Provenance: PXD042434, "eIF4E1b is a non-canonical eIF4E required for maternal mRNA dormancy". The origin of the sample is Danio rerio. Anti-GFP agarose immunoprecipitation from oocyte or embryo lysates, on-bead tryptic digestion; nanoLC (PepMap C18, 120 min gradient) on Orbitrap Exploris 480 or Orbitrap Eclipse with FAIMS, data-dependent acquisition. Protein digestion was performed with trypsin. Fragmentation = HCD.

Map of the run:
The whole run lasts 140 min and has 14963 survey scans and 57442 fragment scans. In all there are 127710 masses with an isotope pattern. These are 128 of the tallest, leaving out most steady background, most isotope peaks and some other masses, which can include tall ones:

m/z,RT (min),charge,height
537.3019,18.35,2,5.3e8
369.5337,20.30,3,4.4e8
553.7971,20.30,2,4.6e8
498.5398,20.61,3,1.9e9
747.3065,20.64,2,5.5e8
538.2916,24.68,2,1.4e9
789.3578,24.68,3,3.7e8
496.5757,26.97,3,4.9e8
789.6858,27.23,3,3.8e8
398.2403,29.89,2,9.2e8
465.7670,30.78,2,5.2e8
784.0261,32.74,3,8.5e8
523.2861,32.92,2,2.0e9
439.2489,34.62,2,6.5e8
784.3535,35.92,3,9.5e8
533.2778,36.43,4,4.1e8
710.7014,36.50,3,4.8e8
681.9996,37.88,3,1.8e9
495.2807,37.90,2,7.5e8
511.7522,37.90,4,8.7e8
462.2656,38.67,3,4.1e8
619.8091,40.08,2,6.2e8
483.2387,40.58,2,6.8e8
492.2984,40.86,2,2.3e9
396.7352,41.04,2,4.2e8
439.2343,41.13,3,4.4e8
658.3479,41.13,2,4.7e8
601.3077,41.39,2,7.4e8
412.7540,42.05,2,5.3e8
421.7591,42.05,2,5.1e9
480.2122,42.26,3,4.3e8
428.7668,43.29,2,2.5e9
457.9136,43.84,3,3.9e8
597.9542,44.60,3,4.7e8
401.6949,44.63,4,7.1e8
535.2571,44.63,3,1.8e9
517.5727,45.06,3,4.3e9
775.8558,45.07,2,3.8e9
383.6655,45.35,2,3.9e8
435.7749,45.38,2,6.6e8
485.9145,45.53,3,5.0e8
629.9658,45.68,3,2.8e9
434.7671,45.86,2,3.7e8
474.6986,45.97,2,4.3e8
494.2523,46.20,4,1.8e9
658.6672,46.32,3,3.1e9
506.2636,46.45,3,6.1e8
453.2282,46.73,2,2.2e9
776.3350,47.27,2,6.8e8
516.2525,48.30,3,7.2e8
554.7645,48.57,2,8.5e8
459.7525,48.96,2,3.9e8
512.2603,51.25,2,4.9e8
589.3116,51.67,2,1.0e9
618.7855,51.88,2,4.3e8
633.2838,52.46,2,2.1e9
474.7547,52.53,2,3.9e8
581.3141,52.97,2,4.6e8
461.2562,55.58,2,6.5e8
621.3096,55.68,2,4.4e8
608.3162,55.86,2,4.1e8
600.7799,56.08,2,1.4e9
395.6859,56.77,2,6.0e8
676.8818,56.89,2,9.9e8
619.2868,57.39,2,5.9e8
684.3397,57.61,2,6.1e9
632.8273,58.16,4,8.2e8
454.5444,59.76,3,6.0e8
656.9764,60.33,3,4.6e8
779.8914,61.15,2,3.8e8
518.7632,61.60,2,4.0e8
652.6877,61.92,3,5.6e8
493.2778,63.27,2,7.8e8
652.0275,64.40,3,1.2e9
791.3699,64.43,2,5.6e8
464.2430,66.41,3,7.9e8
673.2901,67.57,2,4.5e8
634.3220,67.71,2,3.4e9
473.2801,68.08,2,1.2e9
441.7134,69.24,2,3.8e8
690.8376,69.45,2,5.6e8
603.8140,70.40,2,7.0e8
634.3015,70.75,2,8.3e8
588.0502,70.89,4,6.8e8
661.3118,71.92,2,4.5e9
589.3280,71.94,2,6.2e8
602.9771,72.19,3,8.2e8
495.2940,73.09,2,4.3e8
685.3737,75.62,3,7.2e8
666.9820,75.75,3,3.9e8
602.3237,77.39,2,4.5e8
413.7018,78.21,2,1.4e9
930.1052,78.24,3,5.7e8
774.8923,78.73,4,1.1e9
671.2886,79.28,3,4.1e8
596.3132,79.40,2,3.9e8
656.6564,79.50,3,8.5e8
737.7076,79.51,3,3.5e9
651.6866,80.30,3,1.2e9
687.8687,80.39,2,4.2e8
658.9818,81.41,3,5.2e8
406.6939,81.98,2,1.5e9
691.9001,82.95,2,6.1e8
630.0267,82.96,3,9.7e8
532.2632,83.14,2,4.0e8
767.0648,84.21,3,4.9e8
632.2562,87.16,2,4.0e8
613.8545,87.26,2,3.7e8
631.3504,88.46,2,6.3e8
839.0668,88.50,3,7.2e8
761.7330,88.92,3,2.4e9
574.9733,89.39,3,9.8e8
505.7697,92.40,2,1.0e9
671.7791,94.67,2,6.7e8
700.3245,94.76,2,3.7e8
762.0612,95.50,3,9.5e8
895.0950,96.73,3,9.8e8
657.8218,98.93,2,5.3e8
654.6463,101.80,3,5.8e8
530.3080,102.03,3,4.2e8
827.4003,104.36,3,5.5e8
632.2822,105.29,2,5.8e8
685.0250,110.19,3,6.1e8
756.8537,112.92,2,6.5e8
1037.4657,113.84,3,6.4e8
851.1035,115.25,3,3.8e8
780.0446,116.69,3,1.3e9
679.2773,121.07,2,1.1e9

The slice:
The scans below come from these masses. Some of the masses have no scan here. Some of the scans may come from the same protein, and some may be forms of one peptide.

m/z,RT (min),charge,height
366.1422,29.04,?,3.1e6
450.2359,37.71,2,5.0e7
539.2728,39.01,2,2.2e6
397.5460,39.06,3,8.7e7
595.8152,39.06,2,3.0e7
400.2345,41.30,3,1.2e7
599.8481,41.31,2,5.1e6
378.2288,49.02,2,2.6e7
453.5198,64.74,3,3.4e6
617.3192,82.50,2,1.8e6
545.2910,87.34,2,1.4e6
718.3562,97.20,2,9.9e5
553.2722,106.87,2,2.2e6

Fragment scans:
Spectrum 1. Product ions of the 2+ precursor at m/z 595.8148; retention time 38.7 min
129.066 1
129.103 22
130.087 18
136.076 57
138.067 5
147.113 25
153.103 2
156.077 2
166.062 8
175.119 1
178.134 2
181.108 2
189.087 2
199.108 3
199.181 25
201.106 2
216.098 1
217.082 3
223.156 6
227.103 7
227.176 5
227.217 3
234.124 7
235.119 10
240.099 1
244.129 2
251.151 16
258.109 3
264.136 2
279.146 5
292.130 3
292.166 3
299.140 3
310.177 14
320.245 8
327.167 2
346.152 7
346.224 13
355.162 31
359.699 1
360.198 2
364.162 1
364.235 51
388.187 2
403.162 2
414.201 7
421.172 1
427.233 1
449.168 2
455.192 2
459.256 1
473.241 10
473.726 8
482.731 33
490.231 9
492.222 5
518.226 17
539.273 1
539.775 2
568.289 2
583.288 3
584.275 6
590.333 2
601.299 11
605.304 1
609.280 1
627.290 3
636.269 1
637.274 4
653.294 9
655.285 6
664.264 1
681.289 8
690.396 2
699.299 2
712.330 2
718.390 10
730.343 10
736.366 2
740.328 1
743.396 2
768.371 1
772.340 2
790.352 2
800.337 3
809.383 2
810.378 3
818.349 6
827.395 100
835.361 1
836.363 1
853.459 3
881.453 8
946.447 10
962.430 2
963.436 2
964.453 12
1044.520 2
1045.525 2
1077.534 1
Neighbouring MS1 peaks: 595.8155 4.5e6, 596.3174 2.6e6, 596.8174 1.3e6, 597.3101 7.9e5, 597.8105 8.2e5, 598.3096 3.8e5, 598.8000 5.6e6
What each peak is: 147.113 is y1 | 310.177 is y2 | 473.241 is y3 | 601.299 is y4 | 730.343 is y5 | 827.395 is y6 | 414.201 is y6^2 | 964.453 is y7 | 482.731 is y7^2 | 1077.534 is y8 | 539.273 is y8^2 | 227.176 is b2 | 364.235 is b3 | 590.333 is b5 | 718.390 is b6 | 359.699 is b6^2 | 881.453 is b7 | 1044.520 is b8 | 129.103 is y1-H2O | 130.087 is y1-NH3 | 292.166 is y2-H2O | 583.288 is y4-H2O | 584.275 is y4-NH3 | 712.330 is y5-H2O | 809.383 is y6-H2O | 946.447 is y7-H2O | 473.726 is y7-H2O^2 | 346.224 is b3-H2O | 199.181 is a2 | 690.396 is a6 | 853.459 is a7 | 199.108 is PE-CO internal | 223.156 is LH-CO internal | 227.103 is PE internal | 235.119 is HP internal | 240.099 is EQ-H2O internal | 251.151 is LH internal | 258.109 is EQ internal | 264.136 is QY-CO internal | 292.130 is QY internal | 346.152 is HPE-H2O internal | 355.162 is PEQ internal | 364.162 is HPE internal | 403.162 is EQY-H2O internal | 421.172 is EQY internal | 455.192 is QYY internal | 492.222 is HPEQ internal | 518.226 is PEQY internal | 681.289 is PEQYY internal | 136.076 is imm Y | 1045.525 is b8 M+1
Peptide candidates:
1. ILHPEQYYK	99%
From: Eukaryotic translation initiation factor 4 gamma 1a isoform X1 (eif4g1a, A0A8M3B020)

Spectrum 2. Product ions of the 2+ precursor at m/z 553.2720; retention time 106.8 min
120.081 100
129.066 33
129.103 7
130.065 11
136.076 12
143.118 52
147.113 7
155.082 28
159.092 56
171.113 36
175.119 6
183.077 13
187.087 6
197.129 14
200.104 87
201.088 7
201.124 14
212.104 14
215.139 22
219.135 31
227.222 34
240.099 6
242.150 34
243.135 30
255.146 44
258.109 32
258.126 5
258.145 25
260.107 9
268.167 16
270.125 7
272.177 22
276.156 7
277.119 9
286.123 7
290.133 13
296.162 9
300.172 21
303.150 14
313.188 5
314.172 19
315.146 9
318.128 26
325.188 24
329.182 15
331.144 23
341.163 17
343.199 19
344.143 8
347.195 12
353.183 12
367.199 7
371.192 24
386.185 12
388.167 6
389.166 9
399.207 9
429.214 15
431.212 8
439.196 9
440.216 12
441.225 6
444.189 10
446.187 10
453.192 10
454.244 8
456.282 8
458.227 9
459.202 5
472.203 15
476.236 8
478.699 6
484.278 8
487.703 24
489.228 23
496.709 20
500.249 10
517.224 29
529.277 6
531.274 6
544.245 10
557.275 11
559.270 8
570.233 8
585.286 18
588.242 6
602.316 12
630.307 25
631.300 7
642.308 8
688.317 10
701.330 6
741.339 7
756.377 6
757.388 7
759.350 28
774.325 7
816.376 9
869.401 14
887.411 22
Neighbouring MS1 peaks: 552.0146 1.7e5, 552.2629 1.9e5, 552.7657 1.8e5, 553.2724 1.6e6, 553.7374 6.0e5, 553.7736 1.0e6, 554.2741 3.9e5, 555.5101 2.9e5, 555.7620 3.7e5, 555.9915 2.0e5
What each peak is: 219.135 is y2 | 276.156 is y3 | 347.195 is y4 | 476.236 is y5 | 129.066 is b2 | 200.104 is b3 | 331.144 is b4 | 517.224 is b5 | 630.307 is b6 | 759.350 is b7 | 887.411 is b9 | 201.124 is y2-H2O | 258.145 is y3-H2O | 329.182 is y4-H2O | 458.227 is y5-H2O | 757.388 is y7-H2O | 741.339 is b7-H2O | 869.401 is b9-H2O | 303.150 is a4 | 489.228 is a5 | 602.316 is a6 | 240.099 is EAG-H2O internal | 242.150 is AGL internal | 258.109 is EAG internal | 260.107 is GAM internal | 296.162 is LEA-H2O internal | 314.172 is LEA internal | 371.192 is LEAG internal | 389.166 is AMW internal | 429.214 is WLE internal | 431.212 is MWL internal | 446.187 is GAMW internal | 500.249 is WLEA internal | 159.092 is imm W
Peptide candidates:
1. AGAMWLEAGLS	99%
From: Eukaryotic translation initiation factor 4 gamma 1a isoform X1 (eif4g1a, A0A8M3B020)

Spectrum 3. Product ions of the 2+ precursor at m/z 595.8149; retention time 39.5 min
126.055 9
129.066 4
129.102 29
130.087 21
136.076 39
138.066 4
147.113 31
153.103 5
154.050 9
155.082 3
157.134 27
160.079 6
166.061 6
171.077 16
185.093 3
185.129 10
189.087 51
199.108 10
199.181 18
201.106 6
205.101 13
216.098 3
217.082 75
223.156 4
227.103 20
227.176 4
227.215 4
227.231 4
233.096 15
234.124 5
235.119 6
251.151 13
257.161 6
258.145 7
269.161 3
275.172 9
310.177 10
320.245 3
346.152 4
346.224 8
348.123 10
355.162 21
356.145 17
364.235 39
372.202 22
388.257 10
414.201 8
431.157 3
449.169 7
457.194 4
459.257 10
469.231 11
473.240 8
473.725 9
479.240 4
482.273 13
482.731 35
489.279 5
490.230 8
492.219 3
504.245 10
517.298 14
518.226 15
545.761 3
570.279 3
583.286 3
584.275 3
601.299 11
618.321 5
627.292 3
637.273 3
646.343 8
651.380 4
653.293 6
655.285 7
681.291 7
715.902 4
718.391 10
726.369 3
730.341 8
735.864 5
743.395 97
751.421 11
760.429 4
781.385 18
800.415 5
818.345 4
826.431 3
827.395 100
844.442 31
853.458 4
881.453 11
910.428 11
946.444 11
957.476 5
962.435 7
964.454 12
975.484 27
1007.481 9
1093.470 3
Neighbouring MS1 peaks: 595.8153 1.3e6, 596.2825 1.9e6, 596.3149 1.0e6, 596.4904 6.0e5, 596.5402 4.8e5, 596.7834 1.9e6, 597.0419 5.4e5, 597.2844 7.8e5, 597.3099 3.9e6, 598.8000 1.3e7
Same precursor as scan 1. The peaks in common include scan 1's y2, y3, y4, y5, y6, y6^2, y7 and y7^2.
What each peak is: 147.113 is y1 | 310.177 is y2 | 473.240 is y3 | 601.299 is y4 | 730.341 is y5 | 827.395 is y6 | 414.201 is y6^2 | 964.454 is y7 | 482.731 is y7^2 | 227.176 is b2 | 364.235 is b3 | 718.391 is b6 | 881.453 is b7 | 129.102 is y1-H2O | 130.087 is y1-NH3 | 583.286 is y4-H2O | 584.275 is y4-NH3 | 946.444 is y7-H2O | 473.725 is y7-H2O^2 | 346.224 is b3-H2O | 199.181 is a2 | 853.458 is a7 | 355.162 is PEQ internal | 492.219 is HPEQ internal | 518.226 is PEQY internal | 681.291 is PEQYY internal | 136.076 is imm Y
Peptide candidates:
1. ILHPEQYYK	99%
From: Eukaryotic translation initiation factor 4 gamma 1a isoform X1 (eif4g1a, A0A8M3B020)
Likely interfering peptide: SEMTPEELQK (2+, m/z 596.28): 217.082 is b2 | 275.172 is y2 | 348.123 is b3 | 388.257 is y3 | 449.169 is b4 | 517.298 is y4 | 646.343 is y5 | 743.395 is y6 | 844.442 is y7 | 975.484 is y8

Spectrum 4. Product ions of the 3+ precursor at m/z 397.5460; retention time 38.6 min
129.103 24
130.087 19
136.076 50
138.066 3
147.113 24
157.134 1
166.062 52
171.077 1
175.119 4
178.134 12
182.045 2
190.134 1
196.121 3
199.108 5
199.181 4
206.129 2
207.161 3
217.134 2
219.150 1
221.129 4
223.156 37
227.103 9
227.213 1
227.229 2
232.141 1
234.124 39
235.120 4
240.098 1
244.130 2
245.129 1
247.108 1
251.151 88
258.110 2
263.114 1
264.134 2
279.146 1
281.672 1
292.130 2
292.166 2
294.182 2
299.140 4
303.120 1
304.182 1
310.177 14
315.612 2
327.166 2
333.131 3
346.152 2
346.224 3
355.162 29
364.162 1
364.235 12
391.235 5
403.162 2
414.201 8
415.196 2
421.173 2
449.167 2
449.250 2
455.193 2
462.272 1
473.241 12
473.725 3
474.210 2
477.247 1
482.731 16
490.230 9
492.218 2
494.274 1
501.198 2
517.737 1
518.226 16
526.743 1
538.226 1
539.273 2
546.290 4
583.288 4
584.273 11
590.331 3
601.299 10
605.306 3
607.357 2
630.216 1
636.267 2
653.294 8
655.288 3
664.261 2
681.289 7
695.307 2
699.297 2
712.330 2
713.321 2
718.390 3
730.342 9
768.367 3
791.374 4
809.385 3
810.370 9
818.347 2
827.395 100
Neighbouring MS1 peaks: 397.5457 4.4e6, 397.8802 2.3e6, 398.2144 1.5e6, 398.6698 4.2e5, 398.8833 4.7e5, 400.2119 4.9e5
Same neutral mass as scan 3, in a different charge state. Recurring here: that scan's y1, y2, y3, y4, y5, y6, y6^2 and y7^2.
What each peak is: 147.113 is y1 | 310.177 is y2 | 473.241 is y3 | 601.299 is y4 | 730.342 is y5 | 827.395 is y6 | 414.201 is y6^2 | 482.731 is y7^2 | 539.273 is y8^2 | 364.235 is b3 | 590.331 is b5 | 718.390 is b6 | 129.103 is y1-H2O | 130.087 is y1-NH3 | 292.166 is y2-H2O | 583.288 is y4-H2O | 584.273 is y4-NH3 | 712.330 is y5-H2O | 713.321 is y5-NH3 | 809.385 is y6-H2O | 810.370 is y6-NH3 | 473.725 is y7-H2O^2 | 346.224 is b3-H2O | 199.181 is a2 | 199.108 is PE-CO internal | 223.156 is LH-CO internal | 227.103 is PE internal | 235.120 is HP internal | 240.098 is EQ-H2O internal | 251.151 is LH internal | 258.110 is EQ internal | 264.134 is QY-CO internal | 292.130 is QY internal | 346.152 is HPE-H2O internal | 355.162 is PEQ internal | 364.162 is HPE internal | 403.162 is EQY-H2O internal | 421.173 is EQY internal | 455.193 is QYY internal | 477.247 is LHPE internal | 492.218 is HPEQ internal | 518.226 is PEQY internal | 681.289 is PEQYY internal | 136.076 is imm Y
Peptide candidates:
1. ILHPEQYYK	99%
From: Eukaryotic translation initiation factor 4 gamma 1a isoform X1 (eif4g1a, A0A8M3B020)

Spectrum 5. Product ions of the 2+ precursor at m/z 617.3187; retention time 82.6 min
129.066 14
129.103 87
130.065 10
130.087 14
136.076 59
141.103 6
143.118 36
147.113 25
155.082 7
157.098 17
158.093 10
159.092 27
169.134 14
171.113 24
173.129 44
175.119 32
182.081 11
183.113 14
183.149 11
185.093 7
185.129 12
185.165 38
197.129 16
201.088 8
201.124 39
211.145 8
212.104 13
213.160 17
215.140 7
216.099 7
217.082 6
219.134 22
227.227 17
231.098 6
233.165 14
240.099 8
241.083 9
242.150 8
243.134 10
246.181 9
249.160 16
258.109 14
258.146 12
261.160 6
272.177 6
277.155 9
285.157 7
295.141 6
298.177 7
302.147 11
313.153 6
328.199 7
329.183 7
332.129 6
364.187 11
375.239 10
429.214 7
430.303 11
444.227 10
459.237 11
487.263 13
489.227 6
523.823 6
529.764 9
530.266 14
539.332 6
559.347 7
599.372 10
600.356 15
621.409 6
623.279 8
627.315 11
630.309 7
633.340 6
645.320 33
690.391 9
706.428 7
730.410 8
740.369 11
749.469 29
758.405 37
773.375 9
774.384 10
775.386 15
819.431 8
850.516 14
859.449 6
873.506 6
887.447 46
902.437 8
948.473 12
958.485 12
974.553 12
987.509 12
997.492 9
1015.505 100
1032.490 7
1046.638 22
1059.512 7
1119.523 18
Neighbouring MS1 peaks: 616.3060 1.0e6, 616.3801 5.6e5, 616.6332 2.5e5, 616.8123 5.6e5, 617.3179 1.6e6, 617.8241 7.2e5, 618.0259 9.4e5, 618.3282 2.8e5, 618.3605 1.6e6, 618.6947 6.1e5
Relative to scan 2, this peptide measures about 128.09 Da heavier. Shared peaks include that scan's y2. Shifted by that mass: that scan's b3 to 328.199 (b4 here), b4 to 459.237 (b5 here), b5 to 645.320 (b6 here), b6 to 758.405 (b7 here), b7 to 887.447 (b8 here).
What each peak is: 219.134 is y2 | 328.199 is b4 | 459.237 is b5 | 645.320 is b6 | 758.405 is b7 | 887.447 is b8 | 444.227 is b8^2 | 958.485 is b9 | 1015.505 is b10 | 201.124 is y2-H2O | 258.146 is y3-H2O | 329.183 is y4-H2O | 183.113 is b2-NH3 | 627.315 is b6-H2O | 997.492 is b10-H2O | 730.410 is a7 | 859.449 is a8 | 987.509 is a10 | 240.099 is EAG-H2O internal | 242.150 is AGL internal | 258.109 is EAG internal | 429.214 is WLE internal | 159.092 is imm W
Peptide candidates:
1. KAGAMWLEAGLS	99%
From: Eukaryotic translation initiation factor 4 gamma 1a isoform X1 (eif4g1a, A0A8M3B020)

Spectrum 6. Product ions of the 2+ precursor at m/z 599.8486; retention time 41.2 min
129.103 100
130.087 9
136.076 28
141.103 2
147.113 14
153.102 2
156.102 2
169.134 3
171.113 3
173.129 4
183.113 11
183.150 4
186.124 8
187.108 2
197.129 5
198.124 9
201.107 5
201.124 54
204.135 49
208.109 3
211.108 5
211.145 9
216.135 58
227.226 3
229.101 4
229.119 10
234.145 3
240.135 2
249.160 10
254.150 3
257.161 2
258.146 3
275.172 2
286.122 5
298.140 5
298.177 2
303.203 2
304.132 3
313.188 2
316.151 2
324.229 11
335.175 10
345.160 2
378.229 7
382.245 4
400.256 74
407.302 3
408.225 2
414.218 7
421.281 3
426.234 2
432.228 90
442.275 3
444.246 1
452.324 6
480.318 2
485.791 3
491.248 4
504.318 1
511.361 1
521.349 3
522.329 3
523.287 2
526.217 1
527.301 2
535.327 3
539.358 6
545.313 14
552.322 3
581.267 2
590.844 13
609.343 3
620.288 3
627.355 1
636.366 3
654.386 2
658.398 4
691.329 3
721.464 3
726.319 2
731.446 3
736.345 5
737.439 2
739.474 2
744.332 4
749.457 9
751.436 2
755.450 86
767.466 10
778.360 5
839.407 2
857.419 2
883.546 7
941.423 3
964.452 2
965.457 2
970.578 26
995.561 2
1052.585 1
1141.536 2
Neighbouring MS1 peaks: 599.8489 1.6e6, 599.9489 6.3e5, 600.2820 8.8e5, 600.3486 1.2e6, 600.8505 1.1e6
What each peak is: 147.113 is y1 | 204.135 is y2 | 335.175 is y3 | 432.228 is y4 | 545.313 is y5 | 658.398 is y6 | 755.450 is y7 | 378.229 is y7^2 | 883.546 is y8 | 442.275 is y8^2 | 970.578 is y9 | 485.791 is y9^2 | 535.327 is y10^2 | 229.119 is b2 | 316.151 is b3 | 444.246 is b4 | 654.386 is b6 | 767.466 is b7 | 995.561 is b9 | 1052.585 is b10 | 129.103 is y1-H2O | 130.087 is y1-NH3 | 186.124 is y2-H2O | 187.108 is y2-NH3 | 414.218 is y4-H2O | 211.108 is b2-H2O | 298.140 is b3-H2O | 426.234 is b4-H2O | 523.287 is b5-H2O | 749.457 is b7-H2O | 201.124 is a2 | 739.474 is a7 | 590.844 is prec-H2O^2 | 183.150 is PL-CO internal | 198.124 is SK-H2O internal | 201.107 is PM-CO internal | 211.145 is PL internal | 216.135 is SK internal | 229.101 is PM internal | 286.122 is PMG internal | 313.188 is SKP internal | 324.229 is PLL internal | 421.281 is PLLP internal | 452.324 is KPLL internal | 552.322 is PLLPM internal | 609.343 is PLLPMG internal
Peptide candidates:
1. EVSKPLLPMGK	99%
From: Eukaryotic translation initiation factor 4 gamma 1a isoform X1 (eif4g1a, A0A8M3B020)

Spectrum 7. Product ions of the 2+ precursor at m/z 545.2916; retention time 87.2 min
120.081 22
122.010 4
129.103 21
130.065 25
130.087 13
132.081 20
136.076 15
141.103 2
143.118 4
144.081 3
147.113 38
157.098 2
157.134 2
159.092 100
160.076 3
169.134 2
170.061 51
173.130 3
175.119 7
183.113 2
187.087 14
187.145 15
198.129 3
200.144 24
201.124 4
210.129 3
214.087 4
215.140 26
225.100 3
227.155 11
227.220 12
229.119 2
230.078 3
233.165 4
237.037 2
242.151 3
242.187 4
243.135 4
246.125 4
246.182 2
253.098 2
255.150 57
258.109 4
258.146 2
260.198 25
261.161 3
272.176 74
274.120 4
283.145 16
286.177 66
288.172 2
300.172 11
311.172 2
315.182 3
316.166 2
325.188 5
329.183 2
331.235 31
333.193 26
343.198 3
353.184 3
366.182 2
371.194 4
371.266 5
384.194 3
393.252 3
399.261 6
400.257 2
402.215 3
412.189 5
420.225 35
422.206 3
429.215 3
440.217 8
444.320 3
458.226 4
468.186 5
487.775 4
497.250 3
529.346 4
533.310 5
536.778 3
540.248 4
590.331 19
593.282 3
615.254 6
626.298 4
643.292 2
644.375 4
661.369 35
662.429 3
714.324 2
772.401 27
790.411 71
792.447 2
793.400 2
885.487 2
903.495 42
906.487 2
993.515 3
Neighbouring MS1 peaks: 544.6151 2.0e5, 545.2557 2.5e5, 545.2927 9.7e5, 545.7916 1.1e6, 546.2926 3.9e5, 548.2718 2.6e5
What each peak is: 147.113 is y1 | 333.193 is y2 | 420.225 is y3 | 533.310 is y4 | 590.331 is y5 | 661.369 is y6 | 790.411 is y7 | 903.495 is y8 | 300.172 is b2 | 429.215 is b3 | 129.103 is y1-H2O | 130.087 is y1-NH3 | 315.182 is y2-H2O | 316.166 is y2-NH3 | 402.215 is y3-H2O | 772.401 is y7-H2O | 885.487 is y8-H2O | 272.176 is a2 | 536.778 is prec-NH3^2 | 173.130 is LS-CO internal | 183.113 is LS-H2O internal | 201.124 is LS internal | 215.140 is LE-CO internal | 242.151 is AGL internal | 243.135 is LE internal | 246.125 is SW-CO internal | 258.109 is EAG internal | 258.146 is GLS internal | 274.120 is SW internal | 329.183 is AGLS internal | 371.194 is LEAG internal | 159.092 is imm W
Peptide candidates:
1. WLEAGLSWK	99%
From: Eukaryotic translation initiation factor 4 gamma 1a isoform X1 (eif4g1a, A0A8M3B020)

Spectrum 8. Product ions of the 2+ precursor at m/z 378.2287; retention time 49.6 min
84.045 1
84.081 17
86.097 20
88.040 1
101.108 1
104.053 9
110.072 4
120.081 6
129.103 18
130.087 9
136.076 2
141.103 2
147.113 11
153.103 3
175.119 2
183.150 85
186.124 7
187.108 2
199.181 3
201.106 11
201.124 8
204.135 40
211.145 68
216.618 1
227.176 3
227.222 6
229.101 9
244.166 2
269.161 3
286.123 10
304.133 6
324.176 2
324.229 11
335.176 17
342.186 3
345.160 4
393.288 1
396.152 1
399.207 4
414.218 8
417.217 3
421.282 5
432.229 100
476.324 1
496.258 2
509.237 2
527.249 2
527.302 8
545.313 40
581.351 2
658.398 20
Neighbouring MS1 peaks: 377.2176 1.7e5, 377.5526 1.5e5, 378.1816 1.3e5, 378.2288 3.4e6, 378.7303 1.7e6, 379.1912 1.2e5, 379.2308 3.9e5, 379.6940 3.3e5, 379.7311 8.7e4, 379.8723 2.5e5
Relative to scan 6, this peptide measures about 443.24 Da lighter. Shared peaks include scan 6's y1, y2, y3, y4, y5 and y6. Shifted by that mass: that scan's b6 to 211.145 (b2 here), b7 to 324.229 (b3 here).
What each peak is: 147.113 is y1 | 204.135 is y2 | 335.176 is y3 | 432.229 is y4 | 216.618 is y4^2 | 545.313 is y5 | 658.398 is y6 | 211.145 is b2 | 324.229 is b3 | 421.282 is b4 | 129.103 is y1-H2O | 130.087 is y1-NH3 | 186.124 is y2-H2O | 187.108 is y2-NH3 | 414.218 is y4-H2O | 183.150 is a2 | 393.288 is a4 | 199.181 is LL-CO internal | 201.106 is PM-CO internal | 227.176 is LL internal | 229.101 is PM internal | 286.123 is PMG internal | 342.186 is LPM internal | 399.207 is LPMG internal | 84.081 is imm K-NH3 | 86.097 is imm L/I | 101.108 is imm K | 104.053 is imm M
Peptide candidates:
1. PLLPMGK	99%
From: Eukaryotic translation initiation factor 4 gamma 1a isoform X1 (eif4g1a, A0A8M3B020)

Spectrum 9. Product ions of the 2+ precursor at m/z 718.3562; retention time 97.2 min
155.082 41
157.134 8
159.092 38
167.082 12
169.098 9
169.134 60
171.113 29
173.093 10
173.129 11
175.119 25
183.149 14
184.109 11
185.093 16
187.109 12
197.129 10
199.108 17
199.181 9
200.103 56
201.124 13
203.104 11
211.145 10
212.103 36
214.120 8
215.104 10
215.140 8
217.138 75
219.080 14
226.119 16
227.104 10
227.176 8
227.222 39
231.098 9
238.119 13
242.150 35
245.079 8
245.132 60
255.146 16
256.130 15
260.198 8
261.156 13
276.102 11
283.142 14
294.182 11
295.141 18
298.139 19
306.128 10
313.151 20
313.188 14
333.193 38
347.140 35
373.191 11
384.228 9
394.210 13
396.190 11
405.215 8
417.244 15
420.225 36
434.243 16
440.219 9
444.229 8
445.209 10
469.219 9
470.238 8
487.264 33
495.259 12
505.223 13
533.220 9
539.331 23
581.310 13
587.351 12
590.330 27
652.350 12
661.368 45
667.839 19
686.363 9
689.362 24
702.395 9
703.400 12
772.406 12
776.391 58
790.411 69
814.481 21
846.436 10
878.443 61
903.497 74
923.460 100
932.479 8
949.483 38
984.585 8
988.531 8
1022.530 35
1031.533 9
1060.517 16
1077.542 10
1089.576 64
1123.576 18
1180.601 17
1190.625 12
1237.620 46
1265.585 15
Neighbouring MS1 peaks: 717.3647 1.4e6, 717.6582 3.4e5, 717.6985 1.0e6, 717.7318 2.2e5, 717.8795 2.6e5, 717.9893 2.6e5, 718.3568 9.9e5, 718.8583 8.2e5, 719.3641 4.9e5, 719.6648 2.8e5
Against scan 7, the neutral mass is about 346.13 Da heavier. The peaks in common include that scan's y2, y3, y5, y6, y7 and y8.
What each peak is: 333.193 is y2 | 420.225 is y3 | 590.330 is y5 | 661.368 is y6 | 790.411 is y7 | 903.497 is y8 | 1089.576 is y9 | 200.103 is b3 | 347.140 is b4 | 533.220 is b5 | 772.406 is y7-H2O | 283.142 is b4-CH4SO | 469.219 is b5-CH4SO | 505.223 is a5 | 686.363 is prec-CH4SO^2 | 242.150 is AGL internal | 276.102 is GAM(+15.99) internal | 159.092 is imm W
Peptide candidates:
1. AGAM(+15.99)WLEAGLSWK	99%
From: Eukaryotic translation initiation factor 4 gamma 1a isoform X1 (eif4g1a, A0A8M3B020)

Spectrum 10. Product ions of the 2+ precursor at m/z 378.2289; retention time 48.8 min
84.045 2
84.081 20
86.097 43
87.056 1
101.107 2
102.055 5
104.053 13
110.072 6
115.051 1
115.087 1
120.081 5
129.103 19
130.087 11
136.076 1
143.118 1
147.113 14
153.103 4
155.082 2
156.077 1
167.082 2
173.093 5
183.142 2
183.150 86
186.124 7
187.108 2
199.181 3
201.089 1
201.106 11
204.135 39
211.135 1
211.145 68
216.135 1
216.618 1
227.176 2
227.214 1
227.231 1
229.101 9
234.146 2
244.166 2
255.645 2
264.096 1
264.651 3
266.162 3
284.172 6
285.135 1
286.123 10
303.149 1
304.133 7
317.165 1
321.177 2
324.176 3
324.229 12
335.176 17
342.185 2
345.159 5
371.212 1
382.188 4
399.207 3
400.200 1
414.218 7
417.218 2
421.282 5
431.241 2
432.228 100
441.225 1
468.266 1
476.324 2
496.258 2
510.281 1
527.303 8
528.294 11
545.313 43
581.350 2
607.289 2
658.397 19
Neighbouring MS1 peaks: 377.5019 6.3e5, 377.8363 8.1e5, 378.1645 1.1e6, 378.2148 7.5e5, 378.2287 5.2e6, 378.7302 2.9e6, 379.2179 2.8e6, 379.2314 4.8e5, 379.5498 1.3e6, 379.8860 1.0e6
Same precursor as scan 8. Shared peaks include scan 8's b4, y1, y2, y3, y4, y4^2, y5 and y6.
What each peak is: 147.113 is y1 | 204.135 is y2 | 335.176 is y3 | 432.228 is y4 | 216.618 is y4^2 | 545.313 is y5 | 658.397 is y6 | 211.145 is b2 | 324.229 is b3 | 421.282 is b4 | 129.103 is y1-H2O | 130.087 is y1-NH3 | 186.124 is y2-H2O | 187.108 is y2-NH3 | 317.165 is y3-H2O | 414.218 is y4-H2O | 183.150 is a2 | 199.181 is LL-CO internal | 201.106 is PM-CO internal | 227.176 is LL internal | 229.101 is PM internal | 286.123 is PMG internal | 342.185 is LPM internal | 399.207 is LPMG internal | 84.081 is imm K-NH3 | 86.097 is imm L/I | 101.107 is imm K | 104.053 is imm M
Peptide candidates:
1. PLLPMGK	99%
From: Eukaryotic translation initiation factor 4 gamma 1a isoform X1 (eif4g1a, A0A8M3B020)

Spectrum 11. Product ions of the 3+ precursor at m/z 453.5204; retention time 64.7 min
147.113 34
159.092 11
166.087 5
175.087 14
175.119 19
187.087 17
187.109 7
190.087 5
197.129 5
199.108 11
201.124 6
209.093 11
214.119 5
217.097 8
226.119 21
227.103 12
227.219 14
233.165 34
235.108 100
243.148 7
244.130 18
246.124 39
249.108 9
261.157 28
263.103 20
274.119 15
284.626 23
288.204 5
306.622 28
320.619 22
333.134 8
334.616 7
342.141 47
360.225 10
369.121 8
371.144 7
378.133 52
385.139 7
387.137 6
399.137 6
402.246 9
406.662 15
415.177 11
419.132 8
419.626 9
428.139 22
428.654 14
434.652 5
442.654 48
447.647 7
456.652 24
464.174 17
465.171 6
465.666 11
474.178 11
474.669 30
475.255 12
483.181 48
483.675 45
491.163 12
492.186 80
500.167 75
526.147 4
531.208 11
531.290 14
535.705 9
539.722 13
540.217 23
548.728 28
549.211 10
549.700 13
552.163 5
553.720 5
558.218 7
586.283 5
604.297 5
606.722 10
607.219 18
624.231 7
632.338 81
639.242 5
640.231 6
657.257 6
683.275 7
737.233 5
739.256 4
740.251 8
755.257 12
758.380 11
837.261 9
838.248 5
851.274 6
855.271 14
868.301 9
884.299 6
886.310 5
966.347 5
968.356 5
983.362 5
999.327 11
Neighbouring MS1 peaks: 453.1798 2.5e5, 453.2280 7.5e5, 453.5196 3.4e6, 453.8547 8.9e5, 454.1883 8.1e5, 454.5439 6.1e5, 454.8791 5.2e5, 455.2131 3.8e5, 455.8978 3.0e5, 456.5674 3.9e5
What each peak is: 147.113 is y1 | 261.157 is y2 | 360.225 is y3 | 475.255 is y4 | 604.297 is y5 | 886.310 is y7 | 983.362 is y8 | 492.186 is y8^2 | 548.728 is y9^2 | 415.177 is y10^3 | 263.103 is b2 | 640.231 is b5 | 755.257 is b6 | 884.299 is b7 | 999.327 is b8 | 243.148 is y2-H2O | 244.130 is y2-NH3 | 586.283 is y5-H2O | 868.301 is y7-H2O | 434.652 is y7-H2O^2 | 966.347 is y8-NH3 | 483.181 is y8-H2O^2 | 483.675 is y8-NH3^2 | 539.722 is y9-H2O^2 | 540.217 is y9-NH3^2 | 235.108 is a2 | 378.133 is LPE(+37.95) internal
Peptide candidates:
1. DFLPEDEDVNK with a calcium ion in place of two protons (+37.947 Da) (unlocalised)	90%
From: Eukaryotic translation initiation factor 4 gamma 1a isoform X1 (eif4g1a, A0A8M3B020)

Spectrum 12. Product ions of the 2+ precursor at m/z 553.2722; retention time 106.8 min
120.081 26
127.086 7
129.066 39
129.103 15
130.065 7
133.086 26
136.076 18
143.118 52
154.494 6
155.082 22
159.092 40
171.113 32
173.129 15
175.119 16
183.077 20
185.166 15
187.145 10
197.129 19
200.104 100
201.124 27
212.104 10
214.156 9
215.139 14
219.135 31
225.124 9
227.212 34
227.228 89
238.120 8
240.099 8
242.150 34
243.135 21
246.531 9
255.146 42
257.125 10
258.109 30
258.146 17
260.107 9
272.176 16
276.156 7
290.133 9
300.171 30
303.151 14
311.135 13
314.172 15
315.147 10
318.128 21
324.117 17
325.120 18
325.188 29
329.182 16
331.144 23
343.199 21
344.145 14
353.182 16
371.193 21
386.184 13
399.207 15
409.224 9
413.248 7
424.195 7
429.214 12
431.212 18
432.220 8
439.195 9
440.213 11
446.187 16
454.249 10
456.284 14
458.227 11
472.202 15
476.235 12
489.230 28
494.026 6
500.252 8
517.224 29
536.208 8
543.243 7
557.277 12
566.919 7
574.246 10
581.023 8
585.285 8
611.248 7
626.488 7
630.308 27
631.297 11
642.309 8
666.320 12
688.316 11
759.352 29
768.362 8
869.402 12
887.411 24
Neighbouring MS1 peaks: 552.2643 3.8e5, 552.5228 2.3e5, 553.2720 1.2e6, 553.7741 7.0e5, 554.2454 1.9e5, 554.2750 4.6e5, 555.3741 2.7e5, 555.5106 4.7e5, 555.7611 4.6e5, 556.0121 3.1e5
The same precursor as scan 2 and at about the same time. The peaks in common include scan 2's b4, b5, b6, b7, b9, y2, y3 and y5.
What each peak is: 219.135 is y2 | 276.156 is y3 | 476.235 is y5 | 129.066 is b2 | 200.104 is b3 | 331.144 is b4 | 517.224 is b5 | 630.308 is b6 | 759.352 is b7 | 887.411 is b9 | 201.124 is y2-H2O | 258.146 is y3-H2O | 329.182 is y4-H2O | 458.227 is y5-H2O | 869.402 is b9-H2O | 303.151 is a4 | 489.230 is a5 | 240.099 is EAG-H2O internal | 242.150 is AGL internal | 258.109 is EAG internal | 260.107 is GAM internal | 314.172 is LEA internal | 371.193 is LEAG internal | 429.214 is WLE internal | 431.212 is MWL internal | 446.187 is GAMW internal | 500.252 is WLEA internal | 159.092 is imm W
Peptide candidates:
1. AGAMWLEAGLS	99%
From: Eukaryotic translation initiation factor 4 gamma 1a isoform X1 (eif4g1a, A0A8M3B020)

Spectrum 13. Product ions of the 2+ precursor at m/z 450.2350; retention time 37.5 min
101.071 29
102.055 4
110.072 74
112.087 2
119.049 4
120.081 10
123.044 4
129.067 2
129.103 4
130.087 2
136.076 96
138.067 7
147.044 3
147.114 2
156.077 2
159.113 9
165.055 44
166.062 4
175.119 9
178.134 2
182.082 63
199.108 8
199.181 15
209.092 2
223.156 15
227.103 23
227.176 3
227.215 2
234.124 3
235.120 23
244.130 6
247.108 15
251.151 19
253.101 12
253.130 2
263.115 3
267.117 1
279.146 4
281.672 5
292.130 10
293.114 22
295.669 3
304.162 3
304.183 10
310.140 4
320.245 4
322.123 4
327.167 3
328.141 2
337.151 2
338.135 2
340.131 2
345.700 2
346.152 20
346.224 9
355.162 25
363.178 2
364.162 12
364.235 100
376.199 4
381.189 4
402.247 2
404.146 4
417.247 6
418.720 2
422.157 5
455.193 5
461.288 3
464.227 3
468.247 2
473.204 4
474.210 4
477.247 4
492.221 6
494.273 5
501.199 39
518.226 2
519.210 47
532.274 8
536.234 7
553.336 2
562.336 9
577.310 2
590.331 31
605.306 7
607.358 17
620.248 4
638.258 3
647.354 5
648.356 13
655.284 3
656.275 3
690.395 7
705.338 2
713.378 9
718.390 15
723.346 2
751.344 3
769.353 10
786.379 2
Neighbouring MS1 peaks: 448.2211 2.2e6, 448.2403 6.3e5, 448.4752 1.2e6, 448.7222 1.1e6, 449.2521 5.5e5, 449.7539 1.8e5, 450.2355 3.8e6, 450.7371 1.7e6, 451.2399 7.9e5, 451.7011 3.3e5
Compared with scan 1, the neutral mass is about 291.16 Da lighter. The peaks in common include that scan's b2, b3, b5 and b6. Moved by the same mass, divided by the ion's charge: scan 1's y3 to 182.082 (y1 here), y4 to 310.140 (y2 here), y6 to 536.234 (y4 here), y7^2 to 337.151 (y5^2 here), y8 to 786.379 (y6 here).
What each peak is: 182.082 is y1 | 310.140 is y2 | 536.234 is y4 | 337.151 is y5^2 | 786.379 is y6 | 227.176 is b2 | 364.235 is b3 | 461.288 is b4 | 590.331 is b5 | 295.669 is b5^2 | 718.390 is b6 | 292.130 is y2-H2O | 293.114 is y2-NH3 | 422.157 is y3-NH3 | 518.226 is y4-H2O | 519.210 is y4-NH3 | 655.284 is y5-H2O | 656.275 is y5-NH3 | 769.353 is y6-NH3 | 346.224 is b3-H2O | 199.181 is a2 | 562.336 is a5 | 690.395 is a6 | 199.108 is PE-CO internal | 209.092 is PE-H2O internal | 223.156 is LH-CO internal | 227.103 is PE internal | 235.120 is HP internal | 251.151 is LH internal | 346.152 is HPE-H2O internal | 355.162 is PEQ internal | 364.162 is HPE internal | 477.247 is LHPE internal | 492.221 is HPEQ internal | 101.071 is imm Q | 102.055 is imm E | 110.072 is imm H | 136.076 is imm Y
Peptide candidates:
1. ILHPEQY	99%
From: Eukaryotic translation initiation factor 4 gamma 1a isoform X1 (eif4g1a, A0A8M3B020)

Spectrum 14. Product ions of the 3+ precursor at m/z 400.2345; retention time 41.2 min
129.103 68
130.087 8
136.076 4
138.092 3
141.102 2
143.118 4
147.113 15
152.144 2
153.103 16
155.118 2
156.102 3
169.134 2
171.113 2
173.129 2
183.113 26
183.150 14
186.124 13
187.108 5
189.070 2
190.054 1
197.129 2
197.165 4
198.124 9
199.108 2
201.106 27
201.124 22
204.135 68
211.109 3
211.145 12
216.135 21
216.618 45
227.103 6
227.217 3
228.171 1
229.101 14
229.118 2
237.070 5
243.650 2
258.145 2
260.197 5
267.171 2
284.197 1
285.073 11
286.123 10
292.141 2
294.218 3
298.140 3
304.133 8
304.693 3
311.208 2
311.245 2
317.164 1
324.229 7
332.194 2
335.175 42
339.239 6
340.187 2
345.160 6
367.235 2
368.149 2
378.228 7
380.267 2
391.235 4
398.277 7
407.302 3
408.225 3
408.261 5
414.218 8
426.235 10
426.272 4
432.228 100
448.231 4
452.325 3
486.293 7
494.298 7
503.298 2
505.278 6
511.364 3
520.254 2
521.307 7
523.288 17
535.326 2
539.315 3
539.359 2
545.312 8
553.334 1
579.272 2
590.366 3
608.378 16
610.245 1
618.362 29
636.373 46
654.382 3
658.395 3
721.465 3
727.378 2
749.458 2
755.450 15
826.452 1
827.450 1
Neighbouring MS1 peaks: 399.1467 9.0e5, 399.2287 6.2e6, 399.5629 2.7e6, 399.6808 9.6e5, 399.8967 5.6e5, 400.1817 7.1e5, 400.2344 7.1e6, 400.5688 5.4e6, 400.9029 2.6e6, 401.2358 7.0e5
The same neutral mass as scan 6, in a different charge state and at about the same time. Shared peaks include that scan's y2, y3, y4, y5, y6, y7, y7^2 and y10^2.
What each peak is: 147.113 is y1 | 204.135 is y2 | 335.175 is y3 | 432.228 is y4 | 216.618 is y4^2 | 545.312 is y5 | 658.395 is y6 | 755.450 is y7 | 378.228 is y7^2 | 535.326 is y10^2 | 229.118 is b2 | 654.382 is b6 | 129.103 is y1-H2O | 130.087 is y1-NH3 | 186.124 is y2-H2O | 187.108 is y2-NH3 | 317.164 is y3-H2O | 414.218 is y4-H2O | 211.109 is b2-H2O | 298.140 is b3-H2O | 426.235 is b4-H2O | 523.288 is b5-H2O | 636.373 is b6-H2O | 749.458 is b7-H2O | 201.124 is a2 | 183.150 is PL-CO internal | 189.070 is MG internal | 198.124 is SK-H2O internal | 201.106 is PM-CO internal | 211.145 is PL internal | 216.135 is SK internal | 229.101 is PM internal | 286.123 is PMG internal | 324.229 is PLL internal | 339.239 is KPL internal | 426.272 is SKPL internal | 452.325 is KPLL internal
Peptide candidates:
1. EVSKPLLPMGK	99%
From: Eukaryotic translation initiation factor 4 gamma 1a isoform X1 (eif4g1a, A0A8M3B020)

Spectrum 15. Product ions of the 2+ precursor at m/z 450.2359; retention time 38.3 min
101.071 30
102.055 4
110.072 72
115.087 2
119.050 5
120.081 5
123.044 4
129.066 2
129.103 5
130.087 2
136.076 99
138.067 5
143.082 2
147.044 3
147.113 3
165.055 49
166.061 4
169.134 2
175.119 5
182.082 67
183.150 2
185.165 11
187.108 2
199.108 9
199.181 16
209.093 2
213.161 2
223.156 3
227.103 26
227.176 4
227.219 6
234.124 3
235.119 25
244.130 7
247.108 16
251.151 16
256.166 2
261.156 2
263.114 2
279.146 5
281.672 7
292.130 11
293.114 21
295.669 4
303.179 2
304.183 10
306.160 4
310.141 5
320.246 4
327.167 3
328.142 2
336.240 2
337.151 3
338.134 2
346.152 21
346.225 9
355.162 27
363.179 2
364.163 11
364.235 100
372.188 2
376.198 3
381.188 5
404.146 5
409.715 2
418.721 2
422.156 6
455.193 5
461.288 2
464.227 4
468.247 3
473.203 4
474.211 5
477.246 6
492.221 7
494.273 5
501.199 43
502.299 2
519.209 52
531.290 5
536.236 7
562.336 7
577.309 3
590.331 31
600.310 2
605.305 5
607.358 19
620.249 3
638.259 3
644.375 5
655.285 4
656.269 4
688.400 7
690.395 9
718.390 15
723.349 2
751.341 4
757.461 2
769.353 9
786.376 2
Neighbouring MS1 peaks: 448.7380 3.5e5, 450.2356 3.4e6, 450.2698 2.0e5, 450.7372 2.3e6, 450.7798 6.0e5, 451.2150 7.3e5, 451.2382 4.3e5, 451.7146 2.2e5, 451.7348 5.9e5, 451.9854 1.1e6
Same precursor as scan 13. Shared peaks include scan 13's b5, b5^2, b6, y1, y2, y4, y5^2 and y6.
What each peak is: 182.082 is y1 | 310.141 is y2 | 536.236 is y4 | 337.151 is y5^2 | 786.376 is y6 | 227.176 is b2 | 364.235 is b3 | 461.288 is b4 | 590.331 is b5 | 295.669 is b5^2 | 718.390 is b6 | 292.130 is y2-H2O | 293.114 is y2-NH3 | 422.156 is y3-NH3 | 519.209 is y4-NH3 | 655.285 is y5-H2O | 656.269 is y5-NH3 | 769.353 is y6-NH3 | 346.225 is b3-H2O | 199.181 is a2 | 336.240 is a3 | 562.336 is a5 | 690.395 is a6 | 199.108 is PE-CO internal | 209.093 is PE-H2O internal | 223.156 is LH-CO internal | 227.103 is PE internal | 235.119 is HP internal | 251.151 is LH internal | 346.152 is HPE-H2O internal | 355.162 is PEQ internal | 364.163 is HPE internal | 477.246 is LHPE internal | 492.221 is HPEQ internal | 101.071 is imm Q | 102.055 is imm E | 110.072 is imm H | 136.076 is imm Y
Peptide candidates:
1. ILHPEQY	99%
From: Eukaryotic translation initiation factor 4 gamma 1a isoform X1 (eif4g1a, A0A8M3B020)

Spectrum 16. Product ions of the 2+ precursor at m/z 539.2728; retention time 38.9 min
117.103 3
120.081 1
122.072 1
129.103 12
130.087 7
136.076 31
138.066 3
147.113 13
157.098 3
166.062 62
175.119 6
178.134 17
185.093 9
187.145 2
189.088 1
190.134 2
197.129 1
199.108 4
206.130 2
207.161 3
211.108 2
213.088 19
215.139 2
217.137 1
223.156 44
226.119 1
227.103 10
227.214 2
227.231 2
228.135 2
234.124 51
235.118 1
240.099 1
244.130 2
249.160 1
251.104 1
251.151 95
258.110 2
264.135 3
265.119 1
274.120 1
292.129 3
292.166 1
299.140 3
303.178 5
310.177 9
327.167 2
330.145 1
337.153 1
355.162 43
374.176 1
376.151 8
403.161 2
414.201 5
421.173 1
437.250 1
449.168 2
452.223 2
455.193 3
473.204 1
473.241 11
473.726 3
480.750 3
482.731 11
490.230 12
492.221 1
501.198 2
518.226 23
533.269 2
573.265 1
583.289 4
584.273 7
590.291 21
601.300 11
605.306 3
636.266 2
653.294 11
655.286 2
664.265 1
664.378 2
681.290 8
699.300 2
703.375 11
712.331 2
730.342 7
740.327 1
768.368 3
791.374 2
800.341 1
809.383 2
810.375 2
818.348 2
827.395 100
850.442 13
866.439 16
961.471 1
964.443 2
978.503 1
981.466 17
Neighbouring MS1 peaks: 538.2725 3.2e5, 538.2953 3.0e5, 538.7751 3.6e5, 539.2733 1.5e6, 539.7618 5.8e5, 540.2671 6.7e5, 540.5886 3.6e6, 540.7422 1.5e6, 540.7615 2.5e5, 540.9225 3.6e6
Compared with scan 1, the neutral mass is about 113.08 Da lighter. Recurring here: scan 1's y1, y2, y3, y4, y5, y6, y6^2 and y7^2. Moved by the same mass: scan 1's b3 to 251.151 (b2 here), b6 to 605.306 (b5 here), b7 to 768.368 (b6 here).
What each peak is: 147.113 is y1 | 310.177 is y2 | 473.241 is y3 | 601.300 is y4 | 730.342 is y5 | 827.395 is y6 | 414.201 is y6^2 | 482.731 is y7^2 | 251.151 is b2 | 605.306 is b5 | 768.368 is b6 | 129.103 is y1-H2O | 130.087 is y1-NH3 | 292.166 is y2-H2O | 583.289 is y4-H2O | 584.273 is y4-NH3 | 712.331 is y5-H2O | 809.383 is y6-H2O | 810.375 is y6-NH3 | 473.726 is y7-H2O^2 | 223.156 is a2 | 199.108 is PE-CO internal | 227.103 is PE internal | 235.118 is HP internal | 240.099 is EQ-H2O internal | 258.110 is EQ internal | 264.135 is QY-CO internal | 292.129 is QY internal | 337.153 is PEQ-H2O internal | 355.162 is PEQ internal | 403.161 is EQY-H2O internal | 421.173 is EQY internal | 455.193 is QYY internal | 492.221 is HPEQ internal | 518.226 is PEQY internal | 681.290 is PEQYY internal | 136.076 is imm Y
Peptide candidates:
1. LHPEQYYK	99%
From: Eukaryotic translation initiation factor 4 gamma 1a isoform X1 (eif4g1a, A0A8M3B020)

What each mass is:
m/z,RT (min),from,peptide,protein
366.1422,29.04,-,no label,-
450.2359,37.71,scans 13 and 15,ILHPEQY,eif4g1a
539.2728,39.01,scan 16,LHPEQYYK,eif4g1a
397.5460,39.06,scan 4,ILHPEQYYK,eif4g1a
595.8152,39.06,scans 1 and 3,ILHPEQYYK,eif4g1a
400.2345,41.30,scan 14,EVSKPLLPMGK,eif4g1a
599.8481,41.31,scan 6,EVSKPLLPMGK,eif4g1a
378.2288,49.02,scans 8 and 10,PLLPMGK,eif4g1a
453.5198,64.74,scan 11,DFLPEDEDVNK with a calcium ion in place of two protons (+37.947 Da); the site is not settled,eif4g1a
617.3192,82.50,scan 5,KAGAMWLEAGLS,eif4g1a
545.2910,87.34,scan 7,WLEAGLSWK,eif4g1a
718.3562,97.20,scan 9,AGAM(+15.99)WLEAGLSWK,eif4g1a
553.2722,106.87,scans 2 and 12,AGAMWLEAGLS,eif4g1a

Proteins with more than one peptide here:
- Scans 1, 2, 3, 4, 5, 6, 7, 8, 9, 10, 11, 12, 13, 14, 15 and 16: 10 peptides of Eukaryotic translation initiation factor 4 gamma 1a isoform X1 (eif4g1a, A0A8M3B020). These scans cover residues 1350-1358, 1402-1412 and 1432-1456 of its 1640 residues.